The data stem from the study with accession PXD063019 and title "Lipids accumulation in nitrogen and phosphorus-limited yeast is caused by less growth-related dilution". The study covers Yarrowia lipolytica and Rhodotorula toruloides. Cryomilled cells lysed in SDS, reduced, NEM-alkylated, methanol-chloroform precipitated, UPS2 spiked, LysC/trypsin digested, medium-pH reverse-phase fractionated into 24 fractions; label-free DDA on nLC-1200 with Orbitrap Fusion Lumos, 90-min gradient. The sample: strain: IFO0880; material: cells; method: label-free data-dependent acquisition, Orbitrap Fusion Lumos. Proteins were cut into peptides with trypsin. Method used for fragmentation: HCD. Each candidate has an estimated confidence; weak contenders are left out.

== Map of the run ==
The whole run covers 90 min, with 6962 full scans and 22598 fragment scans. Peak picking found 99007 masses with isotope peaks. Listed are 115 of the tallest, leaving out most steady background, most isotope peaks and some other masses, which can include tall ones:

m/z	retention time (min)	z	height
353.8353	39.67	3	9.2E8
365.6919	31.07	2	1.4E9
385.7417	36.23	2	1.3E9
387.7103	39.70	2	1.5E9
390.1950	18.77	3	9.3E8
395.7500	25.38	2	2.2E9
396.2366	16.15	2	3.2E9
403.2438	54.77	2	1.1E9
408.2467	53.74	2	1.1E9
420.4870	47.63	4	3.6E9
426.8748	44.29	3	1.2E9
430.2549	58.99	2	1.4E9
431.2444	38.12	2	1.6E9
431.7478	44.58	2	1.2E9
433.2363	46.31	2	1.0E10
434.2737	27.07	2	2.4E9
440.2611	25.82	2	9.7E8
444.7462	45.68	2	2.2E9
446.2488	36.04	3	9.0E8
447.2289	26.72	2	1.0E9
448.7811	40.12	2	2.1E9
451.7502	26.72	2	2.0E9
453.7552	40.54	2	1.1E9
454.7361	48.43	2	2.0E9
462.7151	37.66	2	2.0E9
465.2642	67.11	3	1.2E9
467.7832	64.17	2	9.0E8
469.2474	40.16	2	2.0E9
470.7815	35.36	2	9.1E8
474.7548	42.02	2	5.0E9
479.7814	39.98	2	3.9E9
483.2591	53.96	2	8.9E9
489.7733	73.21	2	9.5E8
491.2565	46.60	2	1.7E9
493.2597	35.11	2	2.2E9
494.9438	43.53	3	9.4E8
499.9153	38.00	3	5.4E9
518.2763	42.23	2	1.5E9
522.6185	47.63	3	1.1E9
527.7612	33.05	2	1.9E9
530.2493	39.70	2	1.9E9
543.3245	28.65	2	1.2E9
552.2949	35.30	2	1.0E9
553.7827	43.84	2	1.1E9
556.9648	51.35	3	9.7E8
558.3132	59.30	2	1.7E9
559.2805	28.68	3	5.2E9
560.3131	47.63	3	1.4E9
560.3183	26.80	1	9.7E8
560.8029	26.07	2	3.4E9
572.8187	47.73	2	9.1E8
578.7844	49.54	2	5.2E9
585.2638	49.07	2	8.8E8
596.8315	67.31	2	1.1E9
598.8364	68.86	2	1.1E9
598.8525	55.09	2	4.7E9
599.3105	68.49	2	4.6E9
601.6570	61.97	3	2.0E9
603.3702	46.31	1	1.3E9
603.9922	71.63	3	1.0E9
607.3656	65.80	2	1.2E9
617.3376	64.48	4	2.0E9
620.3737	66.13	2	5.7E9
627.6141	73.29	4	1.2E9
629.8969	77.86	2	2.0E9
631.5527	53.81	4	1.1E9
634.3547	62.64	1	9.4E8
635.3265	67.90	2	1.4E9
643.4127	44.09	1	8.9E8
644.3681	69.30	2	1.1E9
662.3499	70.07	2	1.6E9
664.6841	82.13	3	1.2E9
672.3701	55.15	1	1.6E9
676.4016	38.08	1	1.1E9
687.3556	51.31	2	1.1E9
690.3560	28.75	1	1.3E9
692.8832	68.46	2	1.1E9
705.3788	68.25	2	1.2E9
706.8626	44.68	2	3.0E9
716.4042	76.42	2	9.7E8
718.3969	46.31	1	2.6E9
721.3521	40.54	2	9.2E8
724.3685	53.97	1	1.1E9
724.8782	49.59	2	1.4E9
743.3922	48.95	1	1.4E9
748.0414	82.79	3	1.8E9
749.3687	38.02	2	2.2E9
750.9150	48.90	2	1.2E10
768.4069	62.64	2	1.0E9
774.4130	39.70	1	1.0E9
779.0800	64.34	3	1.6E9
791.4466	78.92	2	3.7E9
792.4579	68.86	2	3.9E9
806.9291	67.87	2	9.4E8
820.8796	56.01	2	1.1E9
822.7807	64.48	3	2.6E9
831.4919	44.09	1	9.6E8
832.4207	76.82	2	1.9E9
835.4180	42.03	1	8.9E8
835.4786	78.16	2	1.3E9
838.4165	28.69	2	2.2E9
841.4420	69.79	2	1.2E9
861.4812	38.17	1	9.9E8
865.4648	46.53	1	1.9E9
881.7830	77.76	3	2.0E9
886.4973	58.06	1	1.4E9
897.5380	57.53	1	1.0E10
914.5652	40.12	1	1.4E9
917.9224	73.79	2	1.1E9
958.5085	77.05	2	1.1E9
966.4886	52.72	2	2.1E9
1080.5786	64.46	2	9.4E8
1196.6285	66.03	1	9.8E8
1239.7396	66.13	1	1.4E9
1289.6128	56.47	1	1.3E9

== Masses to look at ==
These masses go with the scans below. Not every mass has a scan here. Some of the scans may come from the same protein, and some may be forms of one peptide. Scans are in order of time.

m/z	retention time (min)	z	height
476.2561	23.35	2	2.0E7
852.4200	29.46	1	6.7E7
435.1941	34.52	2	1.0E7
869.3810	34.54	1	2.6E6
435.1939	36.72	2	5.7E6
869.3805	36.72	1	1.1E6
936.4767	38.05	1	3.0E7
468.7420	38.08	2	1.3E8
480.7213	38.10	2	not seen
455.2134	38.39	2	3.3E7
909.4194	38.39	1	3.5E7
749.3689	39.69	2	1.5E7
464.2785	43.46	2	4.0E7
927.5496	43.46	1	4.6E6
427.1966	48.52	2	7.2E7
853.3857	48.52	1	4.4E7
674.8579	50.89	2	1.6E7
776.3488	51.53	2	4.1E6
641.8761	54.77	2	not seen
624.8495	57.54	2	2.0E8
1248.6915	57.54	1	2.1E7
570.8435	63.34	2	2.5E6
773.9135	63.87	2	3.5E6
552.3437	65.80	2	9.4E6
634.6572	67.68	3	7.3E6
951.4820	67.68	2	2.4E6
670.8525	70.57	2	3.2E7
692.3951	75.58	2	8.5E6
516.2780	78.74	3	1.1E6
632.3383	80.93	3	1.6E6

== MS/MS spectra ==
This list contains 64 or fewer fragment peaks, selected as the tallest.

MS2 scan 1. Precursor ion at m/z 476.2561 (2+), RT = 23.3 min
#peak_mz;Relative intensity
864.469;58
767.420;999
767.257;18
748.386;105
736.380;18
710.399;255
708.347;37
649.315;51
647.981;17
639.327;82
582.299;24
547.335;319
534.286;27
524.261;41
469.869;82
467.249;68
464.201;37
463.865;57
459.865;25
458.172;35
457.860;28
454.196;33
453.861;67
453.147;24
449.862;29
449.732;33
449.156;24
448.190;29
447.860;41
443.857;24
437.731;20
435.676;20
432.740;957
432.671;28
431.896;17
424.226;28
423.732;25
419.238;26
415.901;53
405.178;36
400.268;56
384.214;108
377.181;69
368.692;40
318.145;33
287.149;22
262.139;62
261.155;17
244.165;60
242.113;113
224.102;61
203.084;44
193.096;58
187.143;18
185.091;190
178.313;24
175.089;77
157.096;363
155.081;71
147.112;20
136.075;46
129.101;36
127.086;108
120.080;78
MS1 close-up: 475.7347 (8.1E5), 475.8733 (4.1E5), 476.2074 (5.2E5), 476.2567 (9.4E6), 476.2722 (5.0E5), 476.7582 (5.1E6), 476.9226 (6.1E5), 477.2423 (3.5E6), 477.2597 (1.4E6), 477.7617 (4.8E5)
What each peak is: y6 767.420, y7^2 432.740, a2 157.096, y4 547.335, y5 710.399, b2 185.091, b3 242.113, y6^2 384.214, int. PG-28 127.086, F immonium 120.080, int. PG 155.081, a4 377.181, prec-18^2 467.249, b3-18 224.102, y2 244.165, y7 864.469, y3 400.268, Y immonium 136.075, int. GYFR 524.261, b6 708.347, b4 405.178, y1-18 129.101, int. PGY 318.145, y7-17^2 424.226, y1 147.112
Assignment: SPGYFRPK - 99%

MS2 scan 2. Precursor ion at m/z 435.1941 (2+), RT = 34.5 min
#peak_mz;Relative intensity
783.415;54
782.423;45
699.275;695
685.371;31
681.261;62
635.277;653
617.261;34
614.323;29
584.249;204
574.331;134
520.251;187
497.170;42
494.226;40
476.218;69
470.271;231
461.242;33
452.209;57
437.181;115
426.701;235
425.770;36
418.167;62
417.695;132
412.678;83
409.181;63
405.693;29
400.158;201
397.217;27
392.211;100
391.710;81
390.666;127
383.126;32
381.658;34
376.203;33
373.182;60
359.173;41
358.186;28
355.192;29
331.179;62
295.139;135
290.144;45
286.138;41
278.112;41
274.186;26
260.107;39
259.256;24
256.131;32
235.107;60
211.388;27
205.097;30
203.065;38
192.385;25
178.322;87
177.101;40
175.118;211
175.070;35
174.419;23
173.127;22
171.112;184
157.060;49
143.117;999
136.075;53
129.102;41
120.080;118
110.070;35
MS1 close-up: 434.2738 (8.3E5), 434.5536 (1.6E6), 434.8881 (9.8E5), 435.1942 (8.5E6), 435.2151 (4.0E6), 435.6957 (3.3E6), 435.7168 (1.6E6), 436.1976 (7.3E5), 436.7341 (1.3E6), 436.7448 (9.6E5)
What each peak is: a2 143.117, y5 699.275, y5-64 635.277, y1 175.118, y4 584.249, y4-64 520.251, b2 171.112, F immonium 120.080, y3 437.181, y5-18 681.261, y3-64 373.182, y2 290.144, b3 286.138
Assignment: GLDFM[Oxidation]DR - 99%

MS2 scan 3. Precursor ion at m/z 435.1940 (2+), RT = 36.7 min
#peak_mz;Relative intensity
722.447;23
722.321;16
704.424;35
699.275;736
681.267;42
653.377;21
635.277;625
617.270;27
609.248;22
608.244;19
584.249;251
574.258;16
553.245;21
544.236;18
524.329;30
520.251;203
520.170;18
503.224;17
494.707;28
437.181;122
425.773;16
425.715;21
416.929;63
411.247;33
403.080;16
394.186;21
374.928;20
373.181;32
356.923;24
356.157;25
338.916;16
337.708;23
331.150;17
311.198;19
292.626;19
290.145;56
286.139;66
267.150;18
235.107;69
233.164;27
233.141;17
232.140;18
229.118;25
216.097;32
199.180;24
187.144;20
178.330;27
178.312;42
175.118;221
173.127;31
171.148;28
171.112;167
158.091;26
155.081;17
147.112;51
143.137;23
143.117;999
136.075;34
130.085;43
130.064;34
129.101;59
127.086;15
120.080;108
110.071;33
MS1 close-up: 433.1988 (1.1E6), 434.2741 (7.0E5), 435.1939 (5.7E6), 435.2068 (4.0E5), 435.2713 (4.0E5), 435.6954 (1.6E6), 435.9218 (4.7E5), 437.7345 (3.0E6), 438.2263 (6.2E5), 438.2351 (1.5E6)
Same precursor as scan 2, but 2 min later. Recurring here: scan 2's b2, b3, y1, y2, y3, y4 and y5.
What each peak is: a2 143.117, y5 699.275, y5-64 635.277, y4 584.249, y1 175.118, y4-64 520.251, b2 171.112, y3 437.181, F immonium 120.080, b3 286.139, y2 290.145, y5-18 681.267, y3-64 373.181, y1-17 158.091, int. LD 229.118, y4^2 292.626
Assignment: GLDFM[Oxidation]DR - 99%

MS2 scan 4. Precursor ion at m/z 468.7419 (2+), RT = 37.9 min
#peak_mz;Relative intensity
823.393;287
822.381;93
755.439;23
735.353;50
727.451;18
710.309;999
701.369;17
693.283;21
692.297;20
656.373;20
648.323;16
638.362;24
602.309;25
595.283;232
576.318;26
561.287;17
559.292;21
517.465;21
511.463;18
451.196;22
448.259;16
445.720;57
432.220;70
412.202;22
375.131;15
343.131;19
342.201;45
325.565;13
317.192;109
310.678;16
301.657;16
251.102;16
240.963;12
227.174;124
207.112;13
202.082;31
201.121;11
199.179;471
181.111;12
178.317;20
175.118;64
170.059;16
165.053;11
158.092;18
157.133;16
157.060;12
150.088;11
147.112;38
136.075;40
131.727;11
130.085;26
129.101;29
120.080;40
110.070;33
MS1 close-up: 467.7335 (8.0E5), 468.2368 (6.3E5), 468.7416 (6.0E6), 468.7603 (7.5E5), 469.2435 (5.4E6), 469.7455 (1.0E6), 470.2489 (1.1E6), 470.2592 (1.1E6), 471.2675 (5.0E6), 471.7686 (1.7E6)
What each peak is: y6 710.309, a2 199.179, y7 823.393, y5 595.283, b2 227.174, y3 317.192, y4 432.220, y1 175.118, b3 342.201, Y immonium 136.075, y7^2 412.202, y6-17 693.283, y6-18 692.297, y1-17 158.092
Assignment: LLDYDAAR - 95%

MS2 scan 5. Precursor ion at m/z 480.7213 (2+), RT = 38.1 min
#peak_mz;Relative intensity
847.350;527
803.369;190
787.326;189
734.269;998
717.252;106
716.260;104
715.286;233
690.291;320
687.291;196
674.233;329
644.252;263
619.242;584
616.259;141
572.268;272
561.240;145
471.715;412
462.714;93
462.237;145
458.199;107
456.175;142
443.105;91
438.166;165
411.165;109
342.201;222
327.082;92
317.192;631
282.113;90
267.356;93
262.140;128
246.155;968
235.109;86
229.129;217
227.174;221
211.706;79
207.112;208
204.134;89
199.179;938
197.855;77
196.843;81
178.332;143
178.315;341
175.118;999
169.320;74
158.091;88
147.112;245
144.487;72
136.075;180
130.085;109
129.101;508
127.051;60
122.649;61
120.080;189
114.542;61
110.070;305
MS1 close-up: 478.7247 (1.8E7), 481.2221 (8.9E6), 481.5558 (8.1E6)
Relative to scan 4, this peptide measures about 23.96 Da heavier. The peaks in common include scan 4's b2, b3, y1 and y3. Shifted by that mass: scan 4's y4 to 456.175, y5 to 619.242, y6 to 734.269, y7 to 847.350.
What each peak is: y1 175.118, y6 734.269, y2 246.155, a2 199.179, y3 317.192, y5 619.242, y7 847.350, prec-18^2 471.715, b5 644.252, b6 715.286, b3 342.201, b2 227.174, y2-17 229.129, a6 687.291, Y immonium 136.075, y4-18 438.166, y4 456.175, y6-18 716.260, y1-17 158.091
Assignment: LLDYDAAR with an aluminium ion in place of three protons (+23.958 Da) (unlocalised) - 90%

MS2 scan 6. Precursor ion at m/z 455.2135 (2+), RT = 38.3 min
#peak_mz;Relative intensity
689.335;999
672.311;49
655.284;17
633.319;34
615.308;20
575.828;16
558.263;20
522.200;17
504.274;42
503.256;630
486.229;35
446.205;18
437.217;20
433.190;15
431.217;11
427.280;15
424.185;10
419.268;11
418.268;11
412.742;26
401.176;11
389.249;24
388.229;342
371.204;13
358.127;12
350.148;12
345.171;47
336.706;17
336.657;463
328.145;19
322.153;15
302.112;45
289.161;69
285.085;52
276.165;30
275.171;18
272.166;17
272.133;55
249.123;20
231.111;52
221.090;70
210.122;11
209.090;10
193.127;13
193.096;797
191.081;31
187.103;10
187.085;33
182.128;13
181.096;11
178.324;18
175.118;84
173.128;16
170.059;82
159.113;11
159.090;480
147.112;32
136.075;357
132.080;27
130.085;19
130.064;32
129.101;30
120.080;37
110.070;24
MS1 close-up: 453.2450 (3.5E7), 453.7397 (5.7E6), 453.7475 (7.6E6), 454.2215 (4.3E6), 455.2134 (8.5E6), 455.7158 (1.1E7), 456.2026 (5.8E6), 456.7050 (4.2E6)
What each peak is: y5 689.335, a2 193.096, y4 503.256, W immonium 159.090, y5-17^2 336.657, Y immonium 136.075, y3 388.229, y1 175.118, b2 221.090, y2 289.161, y2-17 272.133, y5-17 672.311, y5^2 345.171, int. WD 302.112, y4-17 486.229, prec-18^2 446.205, b4 522.200, int. YW-28 322.153, y3-17 371.204, int. YW 350.148
Assignment: GYWDVNR - 98%

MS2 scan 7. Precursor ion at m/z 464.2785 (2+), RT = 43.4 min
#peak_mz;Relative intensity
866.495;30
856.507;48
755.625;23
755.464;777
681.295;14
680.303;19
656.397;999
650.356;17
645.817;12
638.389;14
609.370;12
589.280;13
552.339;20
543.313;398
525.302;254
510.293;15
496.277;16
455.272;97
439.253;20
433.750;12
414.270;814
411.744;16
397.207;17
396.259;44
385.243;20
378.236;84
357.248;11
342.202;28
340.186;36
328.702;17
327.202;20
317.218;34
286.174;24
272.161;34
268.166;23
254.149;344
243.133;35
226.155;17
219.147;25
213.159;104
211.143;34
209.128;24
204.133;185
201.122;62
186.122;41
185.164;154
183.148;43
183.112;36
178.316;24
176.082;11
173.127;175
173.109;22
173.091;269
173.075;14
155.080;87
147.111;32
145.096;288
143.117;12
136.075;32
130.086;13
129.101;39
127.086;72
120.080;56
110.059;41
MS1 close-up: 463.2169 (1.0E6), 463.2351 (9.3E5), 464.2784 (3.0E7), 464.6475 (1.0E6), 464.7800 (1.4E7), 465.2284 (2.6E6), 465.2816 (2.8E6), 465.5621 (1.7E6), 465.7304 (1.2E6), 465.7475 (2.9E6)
What each peak is: y6 656.397, y4 414.270, y7 755.464, y5 543.313, b3-18 254.149, a2 145.096, b2 173.091, y5-18 525.302, y2 204.133, int. TV-28 173.127, int. VL-28 185.164, int. VL 213.159, prec-18^2 455.272, b2-18 155.080, y7^2 378.236, int. TV 201.122, y8 856.507, y4-18 396.259, int. PI-28 183.148, y2-18 186.122, y1-18 129.101, int. TV-18 183.112, int. LEP 340.186, int. LE 243.133, b3 272.161, y3 317.218, int. PI 211.143, y1 147.111, int. VLE 342.202, int. PIG 268.166, b4 385.243, int. VLEP 439.253, int. EPIG 397.207, y6^2 328.702, b5-18 496.277, y6-18 638.389, y1-17 130.086, a4 357.248
Assignment: ATVLEPIGK - 99%

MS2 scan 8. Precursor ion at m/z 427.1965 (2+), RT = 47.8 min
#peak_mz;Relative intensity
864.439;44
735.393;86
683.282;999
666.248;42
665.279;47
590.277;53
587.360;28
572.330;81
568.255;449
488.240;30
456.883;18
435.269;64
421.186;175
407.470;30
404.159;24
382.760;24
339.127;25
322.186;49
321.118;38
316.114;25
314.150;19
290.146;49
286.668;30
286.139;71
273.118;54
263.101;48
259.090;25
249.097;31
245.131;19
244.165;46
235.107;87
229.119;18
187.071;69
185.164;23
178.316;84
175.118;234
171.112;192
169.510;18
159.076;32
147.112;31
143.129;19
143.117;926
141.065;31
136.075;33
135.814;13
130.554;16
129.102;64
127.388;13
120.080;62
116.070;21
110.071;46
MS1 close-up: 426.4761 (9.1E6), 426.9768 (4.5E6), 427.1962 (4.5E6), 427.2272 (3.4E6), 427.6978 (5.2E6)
Against scan 3, the neutral mass is about 16.00 Da lighter. Shared peaks include that scan's b2, b3, y1 and y2. Moved by the same mass: that scan's y3 to 421.186, y4 to 568.255, y5 to 683.282.
What each peak is: y5 683.282, a2 143.117, y4 568.255, y1 175.118, b2 171.112, y3 421.186, int. DF-28 235.107, b3 286.139, F immonium 120.080, y2-17 273.118, y2 290.146, int. DF 263.101, y5-18 665.279, y5-17 666.248, y3-17 404.159, int. LD 229.119
Assignment: GLDFMDR - 99%

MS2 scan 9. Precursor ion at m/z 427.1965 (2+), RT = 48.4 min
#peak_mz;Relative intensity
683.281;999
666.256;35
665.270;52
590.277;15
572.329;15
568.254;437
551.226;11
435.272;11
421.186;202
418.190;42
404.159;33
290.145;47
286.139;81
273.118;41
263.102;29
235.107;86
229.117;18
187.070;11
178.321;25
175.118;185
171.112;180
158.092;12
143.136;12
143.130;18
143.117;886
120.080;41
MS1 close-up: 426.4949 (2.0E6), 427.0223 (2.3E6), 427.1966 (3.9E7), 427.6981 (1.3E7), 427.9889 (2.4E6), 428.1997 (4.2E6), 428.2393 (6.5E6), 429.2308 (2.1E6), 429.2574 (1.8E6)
Same precursor as scan 8. Shared peaks include that scan's b2, b3, y1, y2, y3, y4 and y5.
What each peak is: y5 683.281, a2 143.117, y4 568.254, y3 421.186, y1 175.118, b2 171.112, int. DF-28 235.107, b3 286.139, y5-18 665.270, y2 290.145, prec-18^2 418.190, y2-17 273.118, F immonium 120.080, y5-17 666.256, y3-17 404.159, int. DF 263.102, int. LD 229.117, y1-17 158.092, y4-17 551.226
Assignment: GLDFMDR - 99%

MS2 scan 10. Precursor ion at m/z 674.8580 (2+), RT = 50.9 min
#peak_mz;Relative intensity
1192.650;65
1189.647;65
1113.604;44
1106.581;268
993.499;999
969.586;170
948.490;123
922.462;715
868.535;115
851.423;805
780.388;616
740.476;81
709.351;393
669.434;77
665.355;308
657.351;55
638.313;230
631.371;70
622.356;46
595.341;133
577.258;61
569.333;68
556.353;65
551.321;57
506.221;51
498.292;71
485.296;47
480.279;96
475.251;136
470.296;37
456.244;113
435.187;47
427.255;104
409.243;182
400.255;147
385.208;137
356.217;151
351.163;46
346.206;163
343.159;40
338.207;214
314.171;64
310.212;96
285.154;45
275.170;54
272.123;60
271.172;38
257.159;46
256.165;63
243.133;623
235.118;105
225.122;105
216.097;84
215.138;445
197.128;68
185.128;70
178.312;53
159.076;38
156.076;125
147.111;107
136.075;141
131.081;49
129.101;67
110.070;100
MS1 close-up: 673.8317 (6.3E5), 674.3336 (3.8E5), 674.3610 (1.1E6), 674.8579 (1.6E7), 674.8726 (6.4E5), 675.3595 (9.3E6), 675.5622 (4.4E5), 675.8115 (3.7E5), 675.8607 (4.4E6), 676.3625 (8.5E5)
What each peak is: y10 993.499, y8 851.423, y9 922.462, b2 243.133, y7 780.388, a2 215.138, y6 709.351, y11 1106.581, y5 638.313, b3-18 338.207, b4-18 409.243, y3 346.206, b3 356.217, Y immonium 136.075, y4 475.251, y1 147.111, b2-18 225.122, b4 427.255, b5-18 480.279, b5 498.292, int. IA 185.128, b6 569.333, y1-18 129.101, int. IAA 256.165, b6-18 551.321, y2 275.170, int. AAYE 435.187, b7-18 622.356, y2-18 257.159, int. AAAA 285.154, a5 470.296
Assignment: ELIAAAAAYEAQK - 99%

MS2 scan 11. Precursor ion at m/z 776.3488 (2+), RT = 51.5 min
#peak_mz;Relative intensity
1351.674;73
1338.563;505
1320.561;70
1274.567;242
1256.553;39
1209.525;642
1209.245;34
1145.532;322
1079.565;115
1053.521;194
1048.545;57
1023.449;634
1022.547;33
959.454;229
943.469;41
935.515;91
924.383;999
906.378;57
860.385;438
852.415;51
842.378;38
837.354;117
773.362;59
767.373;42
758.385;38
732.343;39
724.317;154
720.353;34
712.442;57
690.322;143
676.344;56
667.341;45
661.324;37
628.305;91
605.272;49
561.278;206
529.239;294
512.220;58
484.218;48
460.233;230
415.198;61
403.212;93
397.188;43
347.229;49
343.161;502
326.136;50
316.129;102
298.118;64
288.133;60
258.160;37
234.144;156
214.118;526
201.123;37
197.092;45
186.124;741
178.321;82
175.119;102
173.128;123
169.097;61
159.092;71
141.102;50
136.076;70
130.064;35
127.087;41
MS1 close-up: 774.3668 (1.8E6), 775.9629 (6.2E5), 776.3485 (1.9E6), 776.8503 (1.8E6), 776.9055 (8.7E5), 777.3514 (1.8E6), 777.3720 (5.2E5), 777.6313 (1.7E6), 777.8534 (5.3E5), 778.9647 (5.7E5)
What each peak is: y8 924.383, a2 186.124, y10 1209.525, y9 1023.449, b2 214.118, y11 1338.563, b3 343.161, y8-64 860.385, y10-64 1145.532, b4 529.239, y4 460.233, y9-64 959.454, y5 561.278, y6 690.322, y7 837.354, y1 175.119, int. EW 316.129, y3 403.212, b5 628.305, W immonium 159.092, y11-18 1320.561, int. EW-18 298.118, int. VEW 415.198, int. EW-28 288.133, y7-64 773.362, b4-17 512.220, y8-18 906.378, b3-17 326.136, y10^2 605.272, b2-17 197.092, int. VEW-18 397.188
Assignment: NVEWVSM[Oxidation]ETGPMR - 99%

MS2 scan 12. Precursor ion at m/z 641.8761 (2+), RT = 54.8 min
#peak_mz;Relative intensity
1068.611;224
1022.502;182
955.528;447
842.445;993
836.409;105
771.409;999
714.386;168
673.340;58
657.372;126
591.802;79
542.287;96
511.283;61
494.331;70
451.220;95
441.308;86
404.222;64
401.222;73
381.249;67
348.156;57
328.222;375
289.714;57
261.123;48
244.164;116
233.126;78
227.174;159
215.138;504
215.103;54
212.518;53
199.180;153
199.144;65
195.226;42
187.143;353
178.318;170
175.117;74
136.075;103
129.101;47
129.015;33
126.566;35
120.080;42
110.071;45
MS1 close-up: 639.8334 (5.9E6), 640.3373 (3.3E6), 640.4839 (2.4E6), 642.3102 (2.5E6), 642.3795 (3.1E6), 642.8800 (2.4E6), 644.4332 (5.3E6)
What each peak is: y9 771.409, y10 842.445, b2 215.138, y11 955.528, b3 328.222, a2 187.143, y12 1068.611, y8 714.386, int. IL 227.174, int. IL-28 199.180, y7 657.372, b4 441.308, y1 175.117, b5-18 494.331, y4 404.222
Assignment: TILLAGGGPVAASR - 99%

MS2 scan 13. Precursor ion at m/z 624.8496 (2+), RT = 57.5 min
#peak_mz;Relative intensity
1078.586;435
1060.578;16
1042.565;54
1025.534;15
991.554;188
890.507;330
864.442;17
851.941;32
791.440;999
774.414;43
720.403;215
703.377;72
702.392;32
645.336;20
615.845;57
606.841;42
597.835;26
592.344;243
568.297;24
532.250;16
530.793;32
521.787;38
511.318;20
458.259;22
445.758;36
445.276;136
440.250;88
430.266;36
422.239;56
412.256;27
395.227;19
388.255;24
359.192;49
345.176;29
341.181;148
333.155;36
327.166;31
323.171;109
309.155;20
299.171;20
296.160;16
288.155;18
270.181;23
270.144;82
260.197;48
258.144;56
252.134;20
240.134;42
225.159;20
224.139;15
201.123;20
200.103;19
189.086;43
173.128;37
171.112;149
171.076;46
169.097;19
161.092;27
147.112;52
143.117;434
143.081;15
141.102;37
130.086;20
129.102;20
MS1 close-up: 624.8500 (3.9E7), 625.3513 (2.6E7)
What each peak is: y7 791.440, y10 1078.586, a2 143.117, y8 890.507, y5 592.344, y6 720.403, y9 991.554, b2 171.112, b4-18 341.181, y4 445.276, b5-18 440.250, int. STV-18 270.144, y6-17 703.377, prec-18^2 615.845, b3 258.144, y1 147.112, b4 359.192, y2 260.197, int. ST-18 171.076, y7-17 774.414, int. ST 189.086, b3-18 240.134, int. IS-28 173.128, int. QFG 333.155, y8^2 445.758, a5 430.266, y10-18^2 530.793, int. ST-28 161.092, y3 388.255, b5 458.259, y1-18 129.102, int. VAQ 299.171, y1-17 130.086, int. IS 201.123, int. AQ 200.103, int. STV 288.155, y10-18 1060.578
Assignment: GISTVAQFGQLK - 99%

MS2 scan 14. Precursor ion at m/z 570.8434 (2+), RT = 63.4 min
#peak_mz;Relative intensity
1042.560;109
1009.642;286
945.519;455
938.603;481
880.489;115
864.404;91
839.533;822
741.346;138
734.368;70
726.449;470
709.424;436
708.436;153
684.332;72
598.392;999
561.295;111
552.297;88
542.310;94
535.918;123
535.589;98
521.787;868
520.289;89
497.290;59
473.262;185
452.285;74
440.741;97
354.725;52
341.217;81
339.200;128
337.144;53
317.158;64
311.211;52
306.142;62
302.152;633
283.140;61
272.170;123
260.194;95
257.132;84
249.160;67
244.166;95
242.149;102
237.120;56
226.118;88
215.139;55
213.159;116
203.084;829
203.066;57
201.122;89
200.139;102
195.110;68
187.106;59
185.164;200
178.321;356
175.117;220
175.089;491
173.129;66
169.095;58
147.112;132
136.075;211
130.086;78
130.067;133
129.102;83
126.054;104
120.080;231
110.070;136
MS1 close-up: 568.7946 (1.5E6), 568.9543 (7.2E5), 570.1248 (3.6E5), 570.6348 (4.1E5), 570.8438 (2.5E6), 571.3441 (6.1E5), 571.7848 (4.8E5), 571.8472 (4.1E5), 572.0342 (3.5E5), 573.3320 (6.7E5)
What each peak is: y5 598.392, b2 203.084, y7 839.533, b3 302.152, a2 175.089, y8 938.603, y6 726.449, y6-17 709.424, y9 1009.642, int. VI-28 185.164, y1 147.112, int. IQP 339.200, int. VI 213.159, int. IQ 242.149, y2 260.194, int. QP 226.118, y1-18 129.102, int. VIQ 341.217, y1-17 130.086, int. PQLL 452.285
Assignment: MAVIQPQLLK - 99%

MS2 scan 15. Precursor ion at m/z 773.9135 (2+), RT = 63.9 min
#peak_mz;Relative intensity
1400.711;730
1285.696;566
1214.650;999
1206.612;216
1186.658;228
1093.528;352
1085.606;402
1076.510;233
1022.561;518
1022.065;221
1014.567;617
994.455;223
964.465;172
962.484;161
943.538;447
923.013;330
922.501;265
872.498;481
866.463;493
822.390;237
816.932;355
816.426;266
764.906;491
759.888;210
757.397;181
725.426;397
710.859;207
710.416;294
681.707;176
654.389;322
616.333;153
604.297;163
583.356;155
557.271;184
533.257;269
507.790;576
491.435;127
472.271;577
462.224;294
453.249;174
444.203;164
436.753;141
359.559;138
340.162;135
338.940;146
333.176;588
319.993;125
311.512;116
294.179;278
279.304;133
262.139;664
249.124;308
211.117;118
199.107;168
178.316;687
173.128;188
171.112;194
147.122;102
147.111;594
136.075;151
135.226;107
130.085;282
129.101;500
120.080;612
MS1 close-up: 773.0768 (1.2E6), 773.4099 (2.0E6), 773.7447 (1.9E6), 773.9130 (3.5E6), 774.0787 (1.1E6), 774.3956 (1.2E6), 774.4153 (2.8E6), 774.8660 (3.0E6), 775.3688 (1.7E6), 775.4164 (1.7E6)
What each peak is: b12 1214.650, b14 1400.711, y2 262.139, b10 1014.567, F immonium 120.080, y1 147.111, y3 333.176, b9^2 472.271, b10^2 507.790, b13 1285.696, y1-18 129.101, prec-18^2 764.906, b8 872.498, b9 943.538, b11 1085.606, b7 725.426, b6 654.389, y4 462.224, y1-17 130.085, y5 533.257, y8 822.390, a12 1186.658, b4-17 453.249, y10 964.465, y4-18 444.203, y6 604.297, b5 583.356, b8^2 436.753, b3-17 340.162, b2-17 211.117
Assignment: ARELLAAFAAAEADK - 99%

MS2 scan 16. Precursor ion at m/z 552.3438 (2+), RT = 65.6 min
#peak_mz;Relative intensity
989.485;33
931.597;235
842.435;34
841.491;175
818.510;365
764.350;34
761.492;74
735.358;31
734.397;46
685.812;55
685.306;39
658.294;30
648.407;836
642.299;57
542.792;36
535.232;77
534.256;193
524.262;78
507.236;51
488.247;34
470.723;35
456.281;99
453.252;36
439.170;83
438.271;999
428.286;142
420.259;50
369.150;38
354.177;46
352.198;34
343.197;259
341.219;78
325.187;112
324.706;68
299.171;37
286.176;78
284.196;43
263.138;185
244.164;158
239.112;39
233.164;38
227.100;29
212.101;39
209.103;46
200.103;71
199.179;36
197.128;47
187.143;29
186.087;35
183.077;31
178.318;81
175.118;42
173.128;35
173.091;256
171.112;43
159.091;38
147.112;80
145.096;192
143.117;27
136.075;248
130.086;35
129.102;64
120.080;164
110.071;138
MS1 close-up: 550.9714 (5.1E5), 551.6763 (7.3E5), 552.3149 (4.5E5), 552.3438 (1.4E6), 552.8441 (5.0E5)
What each peak is: y4 438.271, y6 648.407, y8 818.510, b4 343.197, b2 173.091, y9 931.597, a2 145.096, y2 244.164, a5 428.286, b4-18 325.187, b5 456.281, y1 147.112, b3 286.176, y3 341.219, y7 761.492, y6^2 324.706, y1-18 129.102, y4-18 420.259, int. LG 171.112, int. LGI 284.196, y1-17 130.086, int. LG-28 143.117
Assignment: TALGIPIPPPK - 99%

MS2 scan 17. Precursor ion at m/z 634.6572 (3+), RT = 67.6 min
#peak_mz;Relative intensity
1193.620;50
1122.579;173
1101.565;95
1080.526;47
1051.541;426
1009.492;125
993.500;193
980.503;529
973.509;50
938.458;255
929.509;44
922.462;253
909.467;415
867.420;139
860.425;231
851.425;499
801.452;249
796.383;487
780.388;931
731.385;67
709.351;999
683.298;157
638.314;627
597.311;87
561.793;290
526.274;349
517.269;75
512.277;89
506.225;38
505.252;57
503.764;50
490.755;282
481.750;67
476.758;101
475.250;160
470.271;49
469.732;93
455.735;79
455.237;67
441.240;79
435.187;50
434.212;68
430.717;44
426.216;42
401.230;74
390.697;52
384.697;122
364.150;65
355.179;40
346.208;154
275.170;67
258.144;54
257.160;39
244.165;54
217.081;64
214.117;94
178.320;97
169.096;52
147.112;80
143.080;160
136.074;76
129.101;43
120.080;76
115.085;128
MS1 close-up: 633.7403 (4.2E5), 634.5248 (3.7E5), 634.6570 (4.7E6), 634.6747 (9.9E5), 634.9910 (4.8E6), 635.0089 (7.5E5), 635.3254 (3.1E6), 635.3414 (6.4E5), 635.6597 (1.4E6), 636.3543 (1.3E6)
Against scan 10, this peptide measures about 553.25 Da heavier. Shared peaks include that scan's y3, y4, y5, y6, y7, y8, y9 and y10. Shifted by that mass: that scan's b2 to 796.383 (b7 here), b3 to 909.467 (b8 here), b4 to 980.503 (b9 here), b5 to 1051.541 (b10 here), b6 to 1122.579 (b11 here).
What each peak is: y6 709.351, y7 780.388, y5 638.314, b9 980.503, y8 851.425, b7 796.383, b10 1051.541, b8 909.467, b10^2 526.274, b11^2 561.793, b9^2 490.755, y9 922.462, y10 993.500, b11 1122.579, y4 475.250, int. AA 143.080, b6 683.298, y3 346.208, int. AA-28 115.085, int. AAA 214.117, b12^2 597.311, y1 147.112, Y immonium 136.074, b10-18^2 517.269, y2 275.170, b8^2 455.237, b9-18^2 481.750, int. AYE 364.150, b2 217.081, y2-17 258.144, y7^2 390.697, int. AAYE 435.187, b12 1193.620, y1-18 129.101, y8^2 426.216, y6^2 355.179, y2-18 257.160
Assignment: SELSHELIAAAAAYEAQK - 99%

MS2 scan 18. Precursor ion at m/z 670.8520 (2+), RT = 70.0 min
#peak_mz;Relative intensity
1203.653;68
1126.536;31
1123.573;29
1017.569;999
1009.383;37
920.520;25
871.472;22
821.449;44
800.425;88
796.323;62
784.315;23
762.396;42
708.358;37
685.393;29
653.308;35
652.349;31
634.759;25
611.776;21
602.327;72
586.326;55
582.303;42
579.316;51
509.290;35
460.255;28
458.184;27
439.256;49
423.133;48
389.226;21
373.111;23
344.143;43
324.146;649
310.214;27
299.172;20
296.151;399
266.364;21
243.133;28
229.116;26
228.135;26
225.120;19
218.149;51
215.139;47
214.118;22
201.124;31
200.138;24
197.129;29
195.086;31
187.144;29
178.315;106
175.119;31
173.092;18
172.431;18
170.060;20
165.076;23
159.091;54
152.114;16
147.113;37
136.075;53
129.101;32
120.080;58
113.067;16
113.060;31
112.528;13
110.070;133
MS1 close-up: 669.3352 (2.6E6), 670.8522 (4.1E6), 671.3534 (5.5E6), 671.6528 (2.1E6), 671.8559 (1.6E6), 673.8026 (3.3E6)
What each peak is: y9 1017.569, b2 324.146, a2 296.151, H immonium 110.070, y10^2 602.327, y10 1203.653, F immonium 120.080, int. PVIEF 586.326, W immonium 159.091, y5 579.316, y2 218.149, int. PVIE 439.256, int. IE-28 215.139, y7 821.449, b6 762.396, y6 708.358, y1 147.113, y9^2 509.290, y1-18 129.101, y2-17 201.124, int. PVIEFV 685.393, int. PV 197.129, b9 1123.573, int. IE 243.133, int. PVI 310.214, y8 920.520, y2-18 200.138
Assignment: HWPVIEFVDAK - 99%

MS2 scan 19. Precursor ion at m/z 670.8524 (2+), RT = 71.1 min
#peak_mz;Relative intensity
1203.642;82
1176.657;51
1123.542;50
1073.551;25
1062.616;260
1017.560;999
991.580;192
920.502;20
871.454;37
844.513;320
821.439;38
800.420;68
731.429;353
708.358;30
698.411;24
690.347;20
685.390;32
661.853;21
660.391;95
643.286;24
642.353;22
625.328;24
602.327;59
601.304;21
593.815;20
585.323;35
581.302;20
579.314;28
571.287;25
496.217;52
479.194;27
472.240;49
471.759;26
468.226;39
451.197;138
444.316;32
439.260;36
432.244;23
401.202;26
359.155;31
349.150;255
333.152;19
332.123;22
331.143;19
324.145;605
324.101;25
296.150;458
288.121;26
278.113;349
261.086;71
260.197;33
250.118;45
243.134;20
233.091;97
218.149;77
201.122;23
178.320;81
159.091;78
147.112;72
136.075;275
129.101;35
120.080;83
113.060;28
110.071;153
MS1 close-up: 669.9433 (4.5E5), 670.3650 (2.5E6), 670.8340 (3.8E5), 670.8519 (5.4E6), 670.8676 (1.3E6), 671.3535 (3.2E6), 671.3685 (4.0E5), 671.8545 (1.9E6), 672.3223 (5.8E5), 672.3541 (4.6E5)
Same precursor as scan 18. Recurring here: scan 18's y2, y5, y6, y7, y8, y9, y10 and y10^2.
What each peak is: y9 1017.560, b2 324.145, a2 296.150, H immonium 110.071, F immonium 120.080, y10 1203.642, W immonium 159.091, y2 218.149, y1 147.112, y10^2 602.327, b9 1123.542, y7 821.439, y1-18 129.101, int. PVIEFV 685.390, y6 708.358, y5 579.314, y4 432.244, y2-17 201.122, prec-18^2 661.853, y8 920.502, y10-17^2 593.815, int. IE 243.134, y6-18 690.347
Assignment: HWPVIEFVDAK - 99%

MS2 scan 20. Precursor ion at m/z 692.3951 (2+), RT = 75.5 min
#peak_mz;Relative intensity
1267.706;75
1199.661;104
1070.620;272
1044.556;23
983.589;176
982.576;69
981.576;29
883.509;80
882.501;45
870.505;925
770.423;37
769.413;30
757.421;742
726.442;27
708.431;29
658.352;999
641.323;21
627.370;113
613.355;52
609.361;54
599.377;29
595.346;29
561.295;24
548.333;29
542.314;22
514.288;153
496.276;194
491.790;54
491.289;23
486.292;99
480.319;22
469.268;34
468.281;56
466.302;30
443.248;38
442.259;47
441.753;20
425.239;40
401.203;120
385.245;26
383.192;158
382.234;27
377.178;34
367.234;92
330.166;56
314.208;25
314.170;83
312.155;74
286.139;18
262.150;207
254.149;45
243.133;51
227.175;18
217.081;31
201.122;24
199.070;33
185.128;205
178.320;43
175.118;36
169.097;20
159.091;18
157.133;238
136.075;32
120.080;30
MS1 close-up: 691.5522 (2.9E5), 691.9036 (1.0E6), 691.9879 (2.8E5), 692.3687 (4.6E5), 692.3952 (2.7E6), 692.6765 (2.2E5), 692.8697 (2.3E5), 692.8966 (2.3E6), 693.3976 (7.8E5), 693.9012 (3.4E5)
What each peak is: y6 658.352, y8 870.505, y7 757.421, y10 1070.620, a2 157.133, y2 262.150, b2 185.128, b5-18 496.276, y9 983.589, b4-18 383.192, b5 514.288, b4 401.203, b6 627.370, y11 1199.661, a5 486.292, b3 314.170, int. LES-18 312.155, int. LES 330.166, b6-18 609.361, int. LE 243.133, int. LESL 443.248, y1 175.118, y3 377.178, int. ES-18 199.070, int. ES 217.081, a6 599.377, b7-18 708.431, b7 726.442, int. SLI 314.208, int. SL 201.122, y5 561.295, y6-17 641.323, int. PA 169.097, int. LI 227.175
Assignment: ALESLIVPAIDSR - 99%

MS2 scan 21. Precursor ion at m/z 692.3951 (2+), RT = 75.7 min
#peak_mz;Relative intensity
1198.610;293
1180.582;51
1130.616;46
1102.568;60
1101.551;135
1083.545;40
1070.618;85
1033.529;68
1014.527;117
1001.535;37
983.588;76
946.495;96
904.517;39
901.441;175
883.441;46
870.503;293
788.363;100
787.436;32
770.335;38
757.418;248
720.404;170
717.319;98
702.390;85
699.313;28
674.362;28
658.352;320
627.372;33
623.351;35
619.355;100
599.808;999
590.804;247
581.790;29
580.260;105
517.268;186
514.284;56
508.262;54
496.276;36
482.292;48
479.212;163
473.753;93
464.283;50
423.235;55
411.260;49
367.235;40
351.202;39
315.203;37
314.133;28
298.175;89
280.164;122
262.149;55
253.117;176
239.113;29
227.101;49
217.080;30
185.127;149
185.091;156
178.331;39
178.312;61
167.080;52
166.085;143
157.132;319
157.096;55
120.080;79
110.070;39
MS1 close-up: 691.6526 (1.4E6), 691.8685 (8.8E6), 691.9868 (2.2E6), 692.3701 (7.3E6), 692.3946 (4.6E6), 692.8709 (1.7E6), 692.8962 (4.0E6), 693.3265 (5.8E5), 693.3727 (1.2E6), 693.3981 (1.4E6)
The same precursor as scan 20 and at about the same time. The peaks in common include that scan's b5, b6, y2, y6, y7, y8, y9 and y10.
What each peak is: y6 658.352, a2 157.132, y8 870.503, y7 757.418, b2 185.127, y10 1070.618, y9 983.588, b5 514.284, y2 262.149, b5-18 496.276, b6 627.372
Assignment: ALESLIVPAIDSR - 99%

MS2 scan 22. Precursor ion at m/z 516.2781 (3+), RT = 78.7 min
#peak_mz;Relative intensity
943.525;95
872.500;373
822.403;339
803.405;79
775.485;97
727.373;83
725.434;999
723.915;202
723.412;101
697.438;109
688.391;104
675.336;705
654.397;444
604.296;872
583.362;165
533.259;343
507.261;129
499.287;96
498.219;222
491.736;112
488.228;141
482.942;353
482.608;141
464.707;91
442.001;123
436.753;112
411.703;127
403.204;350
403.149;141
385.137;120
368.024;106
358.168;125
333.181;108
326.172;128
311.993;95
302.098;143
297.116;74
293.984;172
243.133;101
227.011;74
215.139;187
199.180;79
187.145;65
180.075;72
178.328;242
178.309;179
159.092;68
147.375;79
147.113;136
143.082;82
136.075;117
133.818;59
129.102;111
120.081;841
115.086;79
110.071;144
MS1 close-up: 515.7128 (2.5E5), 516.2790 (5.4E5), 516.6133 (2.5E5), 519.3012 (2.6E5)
Same neutral mass as scan 15, at another charge, but 15 min later. The peaks in common include scan 15's b8, b8^2, b9, y1, y3, y5, y6 and y8.
What each peak is: b7 725.434, y6 604.296, F immonium 120.081, y7 675.336, b6 654.397, b8 872.500, y5 533.259, y8 822.403, int. EL-28 215.139, b5 583.362, y1 147.113, y8^2 411.703, b8^2 436.753, y1-18 129.102, a7 697.438, y3 333.181, int. EL 243.133, b9 943.525, int. AA 143.082, int. AA-28 115.086
Assignment: ARELLAAFAAAEADK - 99%

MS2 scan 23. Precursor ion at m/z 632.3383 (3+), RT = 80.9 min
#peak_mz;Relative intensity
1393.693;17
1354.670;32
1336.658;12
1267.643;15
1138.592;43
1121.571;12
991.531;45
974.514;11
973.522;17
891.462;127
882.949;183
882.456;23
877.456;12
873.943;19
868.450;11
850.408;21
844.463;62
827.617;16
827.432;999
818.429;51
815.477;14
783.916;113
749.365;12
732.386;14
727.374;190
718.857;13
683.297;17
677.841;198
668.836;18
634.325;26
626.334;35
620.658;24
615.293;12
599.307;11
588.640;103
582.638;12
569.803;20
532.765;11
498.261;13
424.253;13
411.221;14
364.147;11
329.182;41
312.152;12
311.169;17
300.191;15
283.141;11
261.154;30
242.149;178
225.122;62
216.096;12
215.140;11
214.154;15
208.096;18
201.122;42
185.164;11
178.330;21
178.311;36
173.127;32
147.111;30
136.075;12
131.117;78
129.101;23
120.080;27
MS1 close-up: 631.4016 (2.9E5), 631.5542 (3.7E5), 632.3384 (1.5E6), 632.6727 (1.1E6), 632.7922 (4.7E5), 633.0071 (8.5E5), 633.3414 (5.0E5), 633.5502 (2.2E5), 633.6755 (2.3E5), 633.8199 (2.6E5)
What each peak is: y14^2 827.432, y11^2 677.841, y12^2 727.374, b3 242.149, y13^2 783.916, y14-18^2 818.429, int. SI 201.122, b4 329.182, prec-18^3 626.334, y11 1354.670, int. SI-28 173.127, y1 147.111, y2 261.154, y1-18 129.101, y11-18^2 668.836, b4-18 311.169, int. SIV 300.191, a3 214.154, b5-18 424.253, y12-17^2 718.857, Y immonium 136.075, y11-18 1336.658
Assignment: GLASIVVKDSVMRDYNK - 90%

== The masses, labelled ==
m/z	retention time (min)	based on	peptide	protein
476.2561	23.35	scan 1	SPGYFRPK	Monooxygenase (A0A2T0A2H6)
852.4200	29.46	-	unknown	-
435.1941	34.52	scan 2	GLDFM[Oxidation]DR	Phosphoglycerate mutase family protein (A0A2T0A1F5)
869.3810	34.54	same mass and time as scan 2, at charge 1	GLDFM[Oxidation]DR	Phosphoglycerate mutase family protein (A0A2T0A1F5)
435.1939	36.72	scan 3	GLDFM[Oxidation]DR	Phosphoglycerate mutase family protein (A0A2T0A1F5)
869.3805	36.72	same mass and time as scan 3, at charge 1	GLDFM[Oxidation]DR	Phosphoglycerate mutase family protein (A0A2T0A1F5)
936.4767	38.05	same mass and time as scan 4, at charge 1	LLDYDAAR	BY PROTMAP: gi|342320639|gb|EGU12578.1| Hob3p [Rhodotorula glutinis ATCC 204091] (A0A0K3C6I6)
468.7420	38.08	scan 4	LLDYDAAR	BY PROTMAP: gi|342320639|gb|EGU12578.1| Hob3p [Rhodotorula glutinis ATCC 204091] (A0A0K3C6I6)
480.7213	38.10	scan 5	LLDYDAAR + an aluminium ion in place of three protons (+23.958 Da) (site open)	BY PROTMAP: gi|342320639|gb|EGU12578.1| Hob3p [Rhodotorula glutinis ATCC 204091] (A0A0K3C6I6)
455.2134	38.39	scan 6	GYWDVNR	precorrin-2 dehydrogenase (A0A061BGL0)
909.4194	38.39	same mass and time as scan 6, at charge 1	GYWDVNR	precorrin-2 dehydrogenase (A0A061BGL0)
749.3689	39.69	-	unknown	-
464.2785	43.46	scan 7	ATVLEPIGK	BY PROTMAP: gi|342320639|gb|EGU12578.1| Hob3p [Rhodotorula glutinis ATCC 204091] (A0A0K3C6I6)
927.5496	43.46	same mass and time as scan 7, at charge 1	ATVLEPIGK	BY PROTMAP: gi|342320639|gb|EGU12578.1| Hob3p [Rhodotorula glutinis ATCC 204091] (A0A0K3C6I6)
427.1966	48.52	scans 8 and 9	GLDFMDR	Phosphoglycerate mutase family protein (A0A2T0A1F5)
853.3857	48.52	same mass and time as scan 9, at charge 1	GLDFMDR	Phosphoglycerate mutase family protein (A0A2T0A1F5)
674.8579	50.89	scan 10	ELIAAAAAYEAQK	Phosphoglycerate mutase family protein (A0A2T0A1F5)
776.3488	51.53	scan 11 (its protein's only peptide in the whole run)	NVEWVSM[Oxidation]ETGPMR	Arylamine N-acetyltransferase 1 (A0A0K3CES0) (rests on one peptide)
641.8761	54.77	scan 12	TILLAGGGPVAASR	precorrin-2 dehydrogenase (A0A061BGL0)
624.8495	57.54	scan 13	GISTVAQFGQLK	BY PROTMAP: gi|472582588|gb|EMS20266.1| translocation protein SEC63 [Rhodosporidium toruloides NP11] gi|647399092|emb|CDR43531.1| RHTO0S08e02718g1_1 [Rhodosporidium toruloides] (A0A0K3CEI6)
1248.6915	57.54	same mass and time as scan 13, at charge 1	GISTVAQFGQLK	BY PROTMAP: gi|472582588|gb|EMS20266.1| translocation protein SEC63 [Rhodosporidium toruloides NP11] gi|647399092|emb|CDR43531.1| RHTO0S08e02718g1_1 [Rhodosporidium toruloides] (A0A0K3CEI6)
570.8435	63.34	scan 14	MAVIQPQLLK	60Kd inner membrane protein-domain containing protein (A0A0K3CL17)
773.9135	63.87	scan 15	ARELLAAFAAAEADK	Phosphoglycerate mutase family protein (A0A2T0A1F5)
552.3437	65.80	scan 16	TALGIPIPPPK	60Kd inner membrane protein-domain containing protein (A0A0K3CL17)
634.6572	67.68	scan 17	SELSHELIAAAAAYEAQK	Phosphoglycerate mutase family protein (A0A2T0A1F5)
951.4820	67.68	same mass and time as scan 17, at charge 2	SELSHELIAAAAAYEAQK	Phosphoglycerate mutase family protein (A0A2T0A1F5)
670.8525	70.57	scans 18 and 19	HWPVIEFVDAK	BY PROTMAP: gi|472582588|gb|EMS20266.1| translocation protein SEC63 [Rhodosporidium toruloides NP11] gi|647399092|emb|CDR43531.1| RHTO0S08e02718g1_1 [Rhodosporidium toruloides] (A0A0K3CEI6)
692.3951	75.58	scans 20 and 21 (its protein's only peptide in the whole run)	ALESLIVPAIDSR	Proteophosphoglycan ppg4 (A0A0K3CKG1) (rests on one peptide)
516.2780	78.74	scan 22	ARELLAAFAAAEADK	Phosphoglycerate mutase family protein (A0A2T0A1F5)
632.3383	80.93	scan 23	GLASIVVKDSVMRDYNK	Monooxygenase (A0A2T0A2H6)

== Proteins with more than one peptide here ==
- Scans 1 and 23: 2 peptides of Monooxygenase (AAT19DRAFT_9553, A0A2T0A2H6). These scans cover residues 212-219 and 430-446 of its 575 residues.
- Scans 2, 3, 8, 9, 10, 15, 17 and 22: 4 peptides of Phosphoglycerate mutase family protein (AAT19DRAFT_9949, A0A2T0A1F5). These scans cover residues 24-41, 59-73 and 79-85 of its 105 residues.
- Scans 4, 5 and 7: 2 peptides of BY PROTMAP: gi|342320639|gb|EGU12578.1| Hob3p [Rhodotorula glutinis ATCC 204091] (FGENESH: predicted gene_1.128, A0A0K3C6I6). These scans cover residues 113-121 and 140-147 of its 983 residues.
- Scans 6 and 12: 2 peptides of precorrin-2 dehydrogenase (RHTO0S_18e01948g, A0A061BGL0). These scans cover residues 32-45 and 260-266 of its 327 residues.
- Scans 13, 18 and 19: 2 peptides of BY PROTMAP: gi|472582588|gb|EMS20266.1| translocation protein SEC63 [Rhodosporidium toruloides NP11] gi|647399092|emb|CDR43531.1| RHTO0S08e02718g1_1 [Rhodosporidium toruloides] (FGENESH: predicted gene_5.366, A0A0K3CEI6). These scans cover residues 398-409 and 434-444 of its 667 residues.
- Scans 14 and 16: 2 peptides of 60Kd inner membrane protein-domain containing protein (FGENESH: predicted gene_13.25, A0A0K3CL17). These scans cover residues 226-235 and 399-409 of its 558 residues.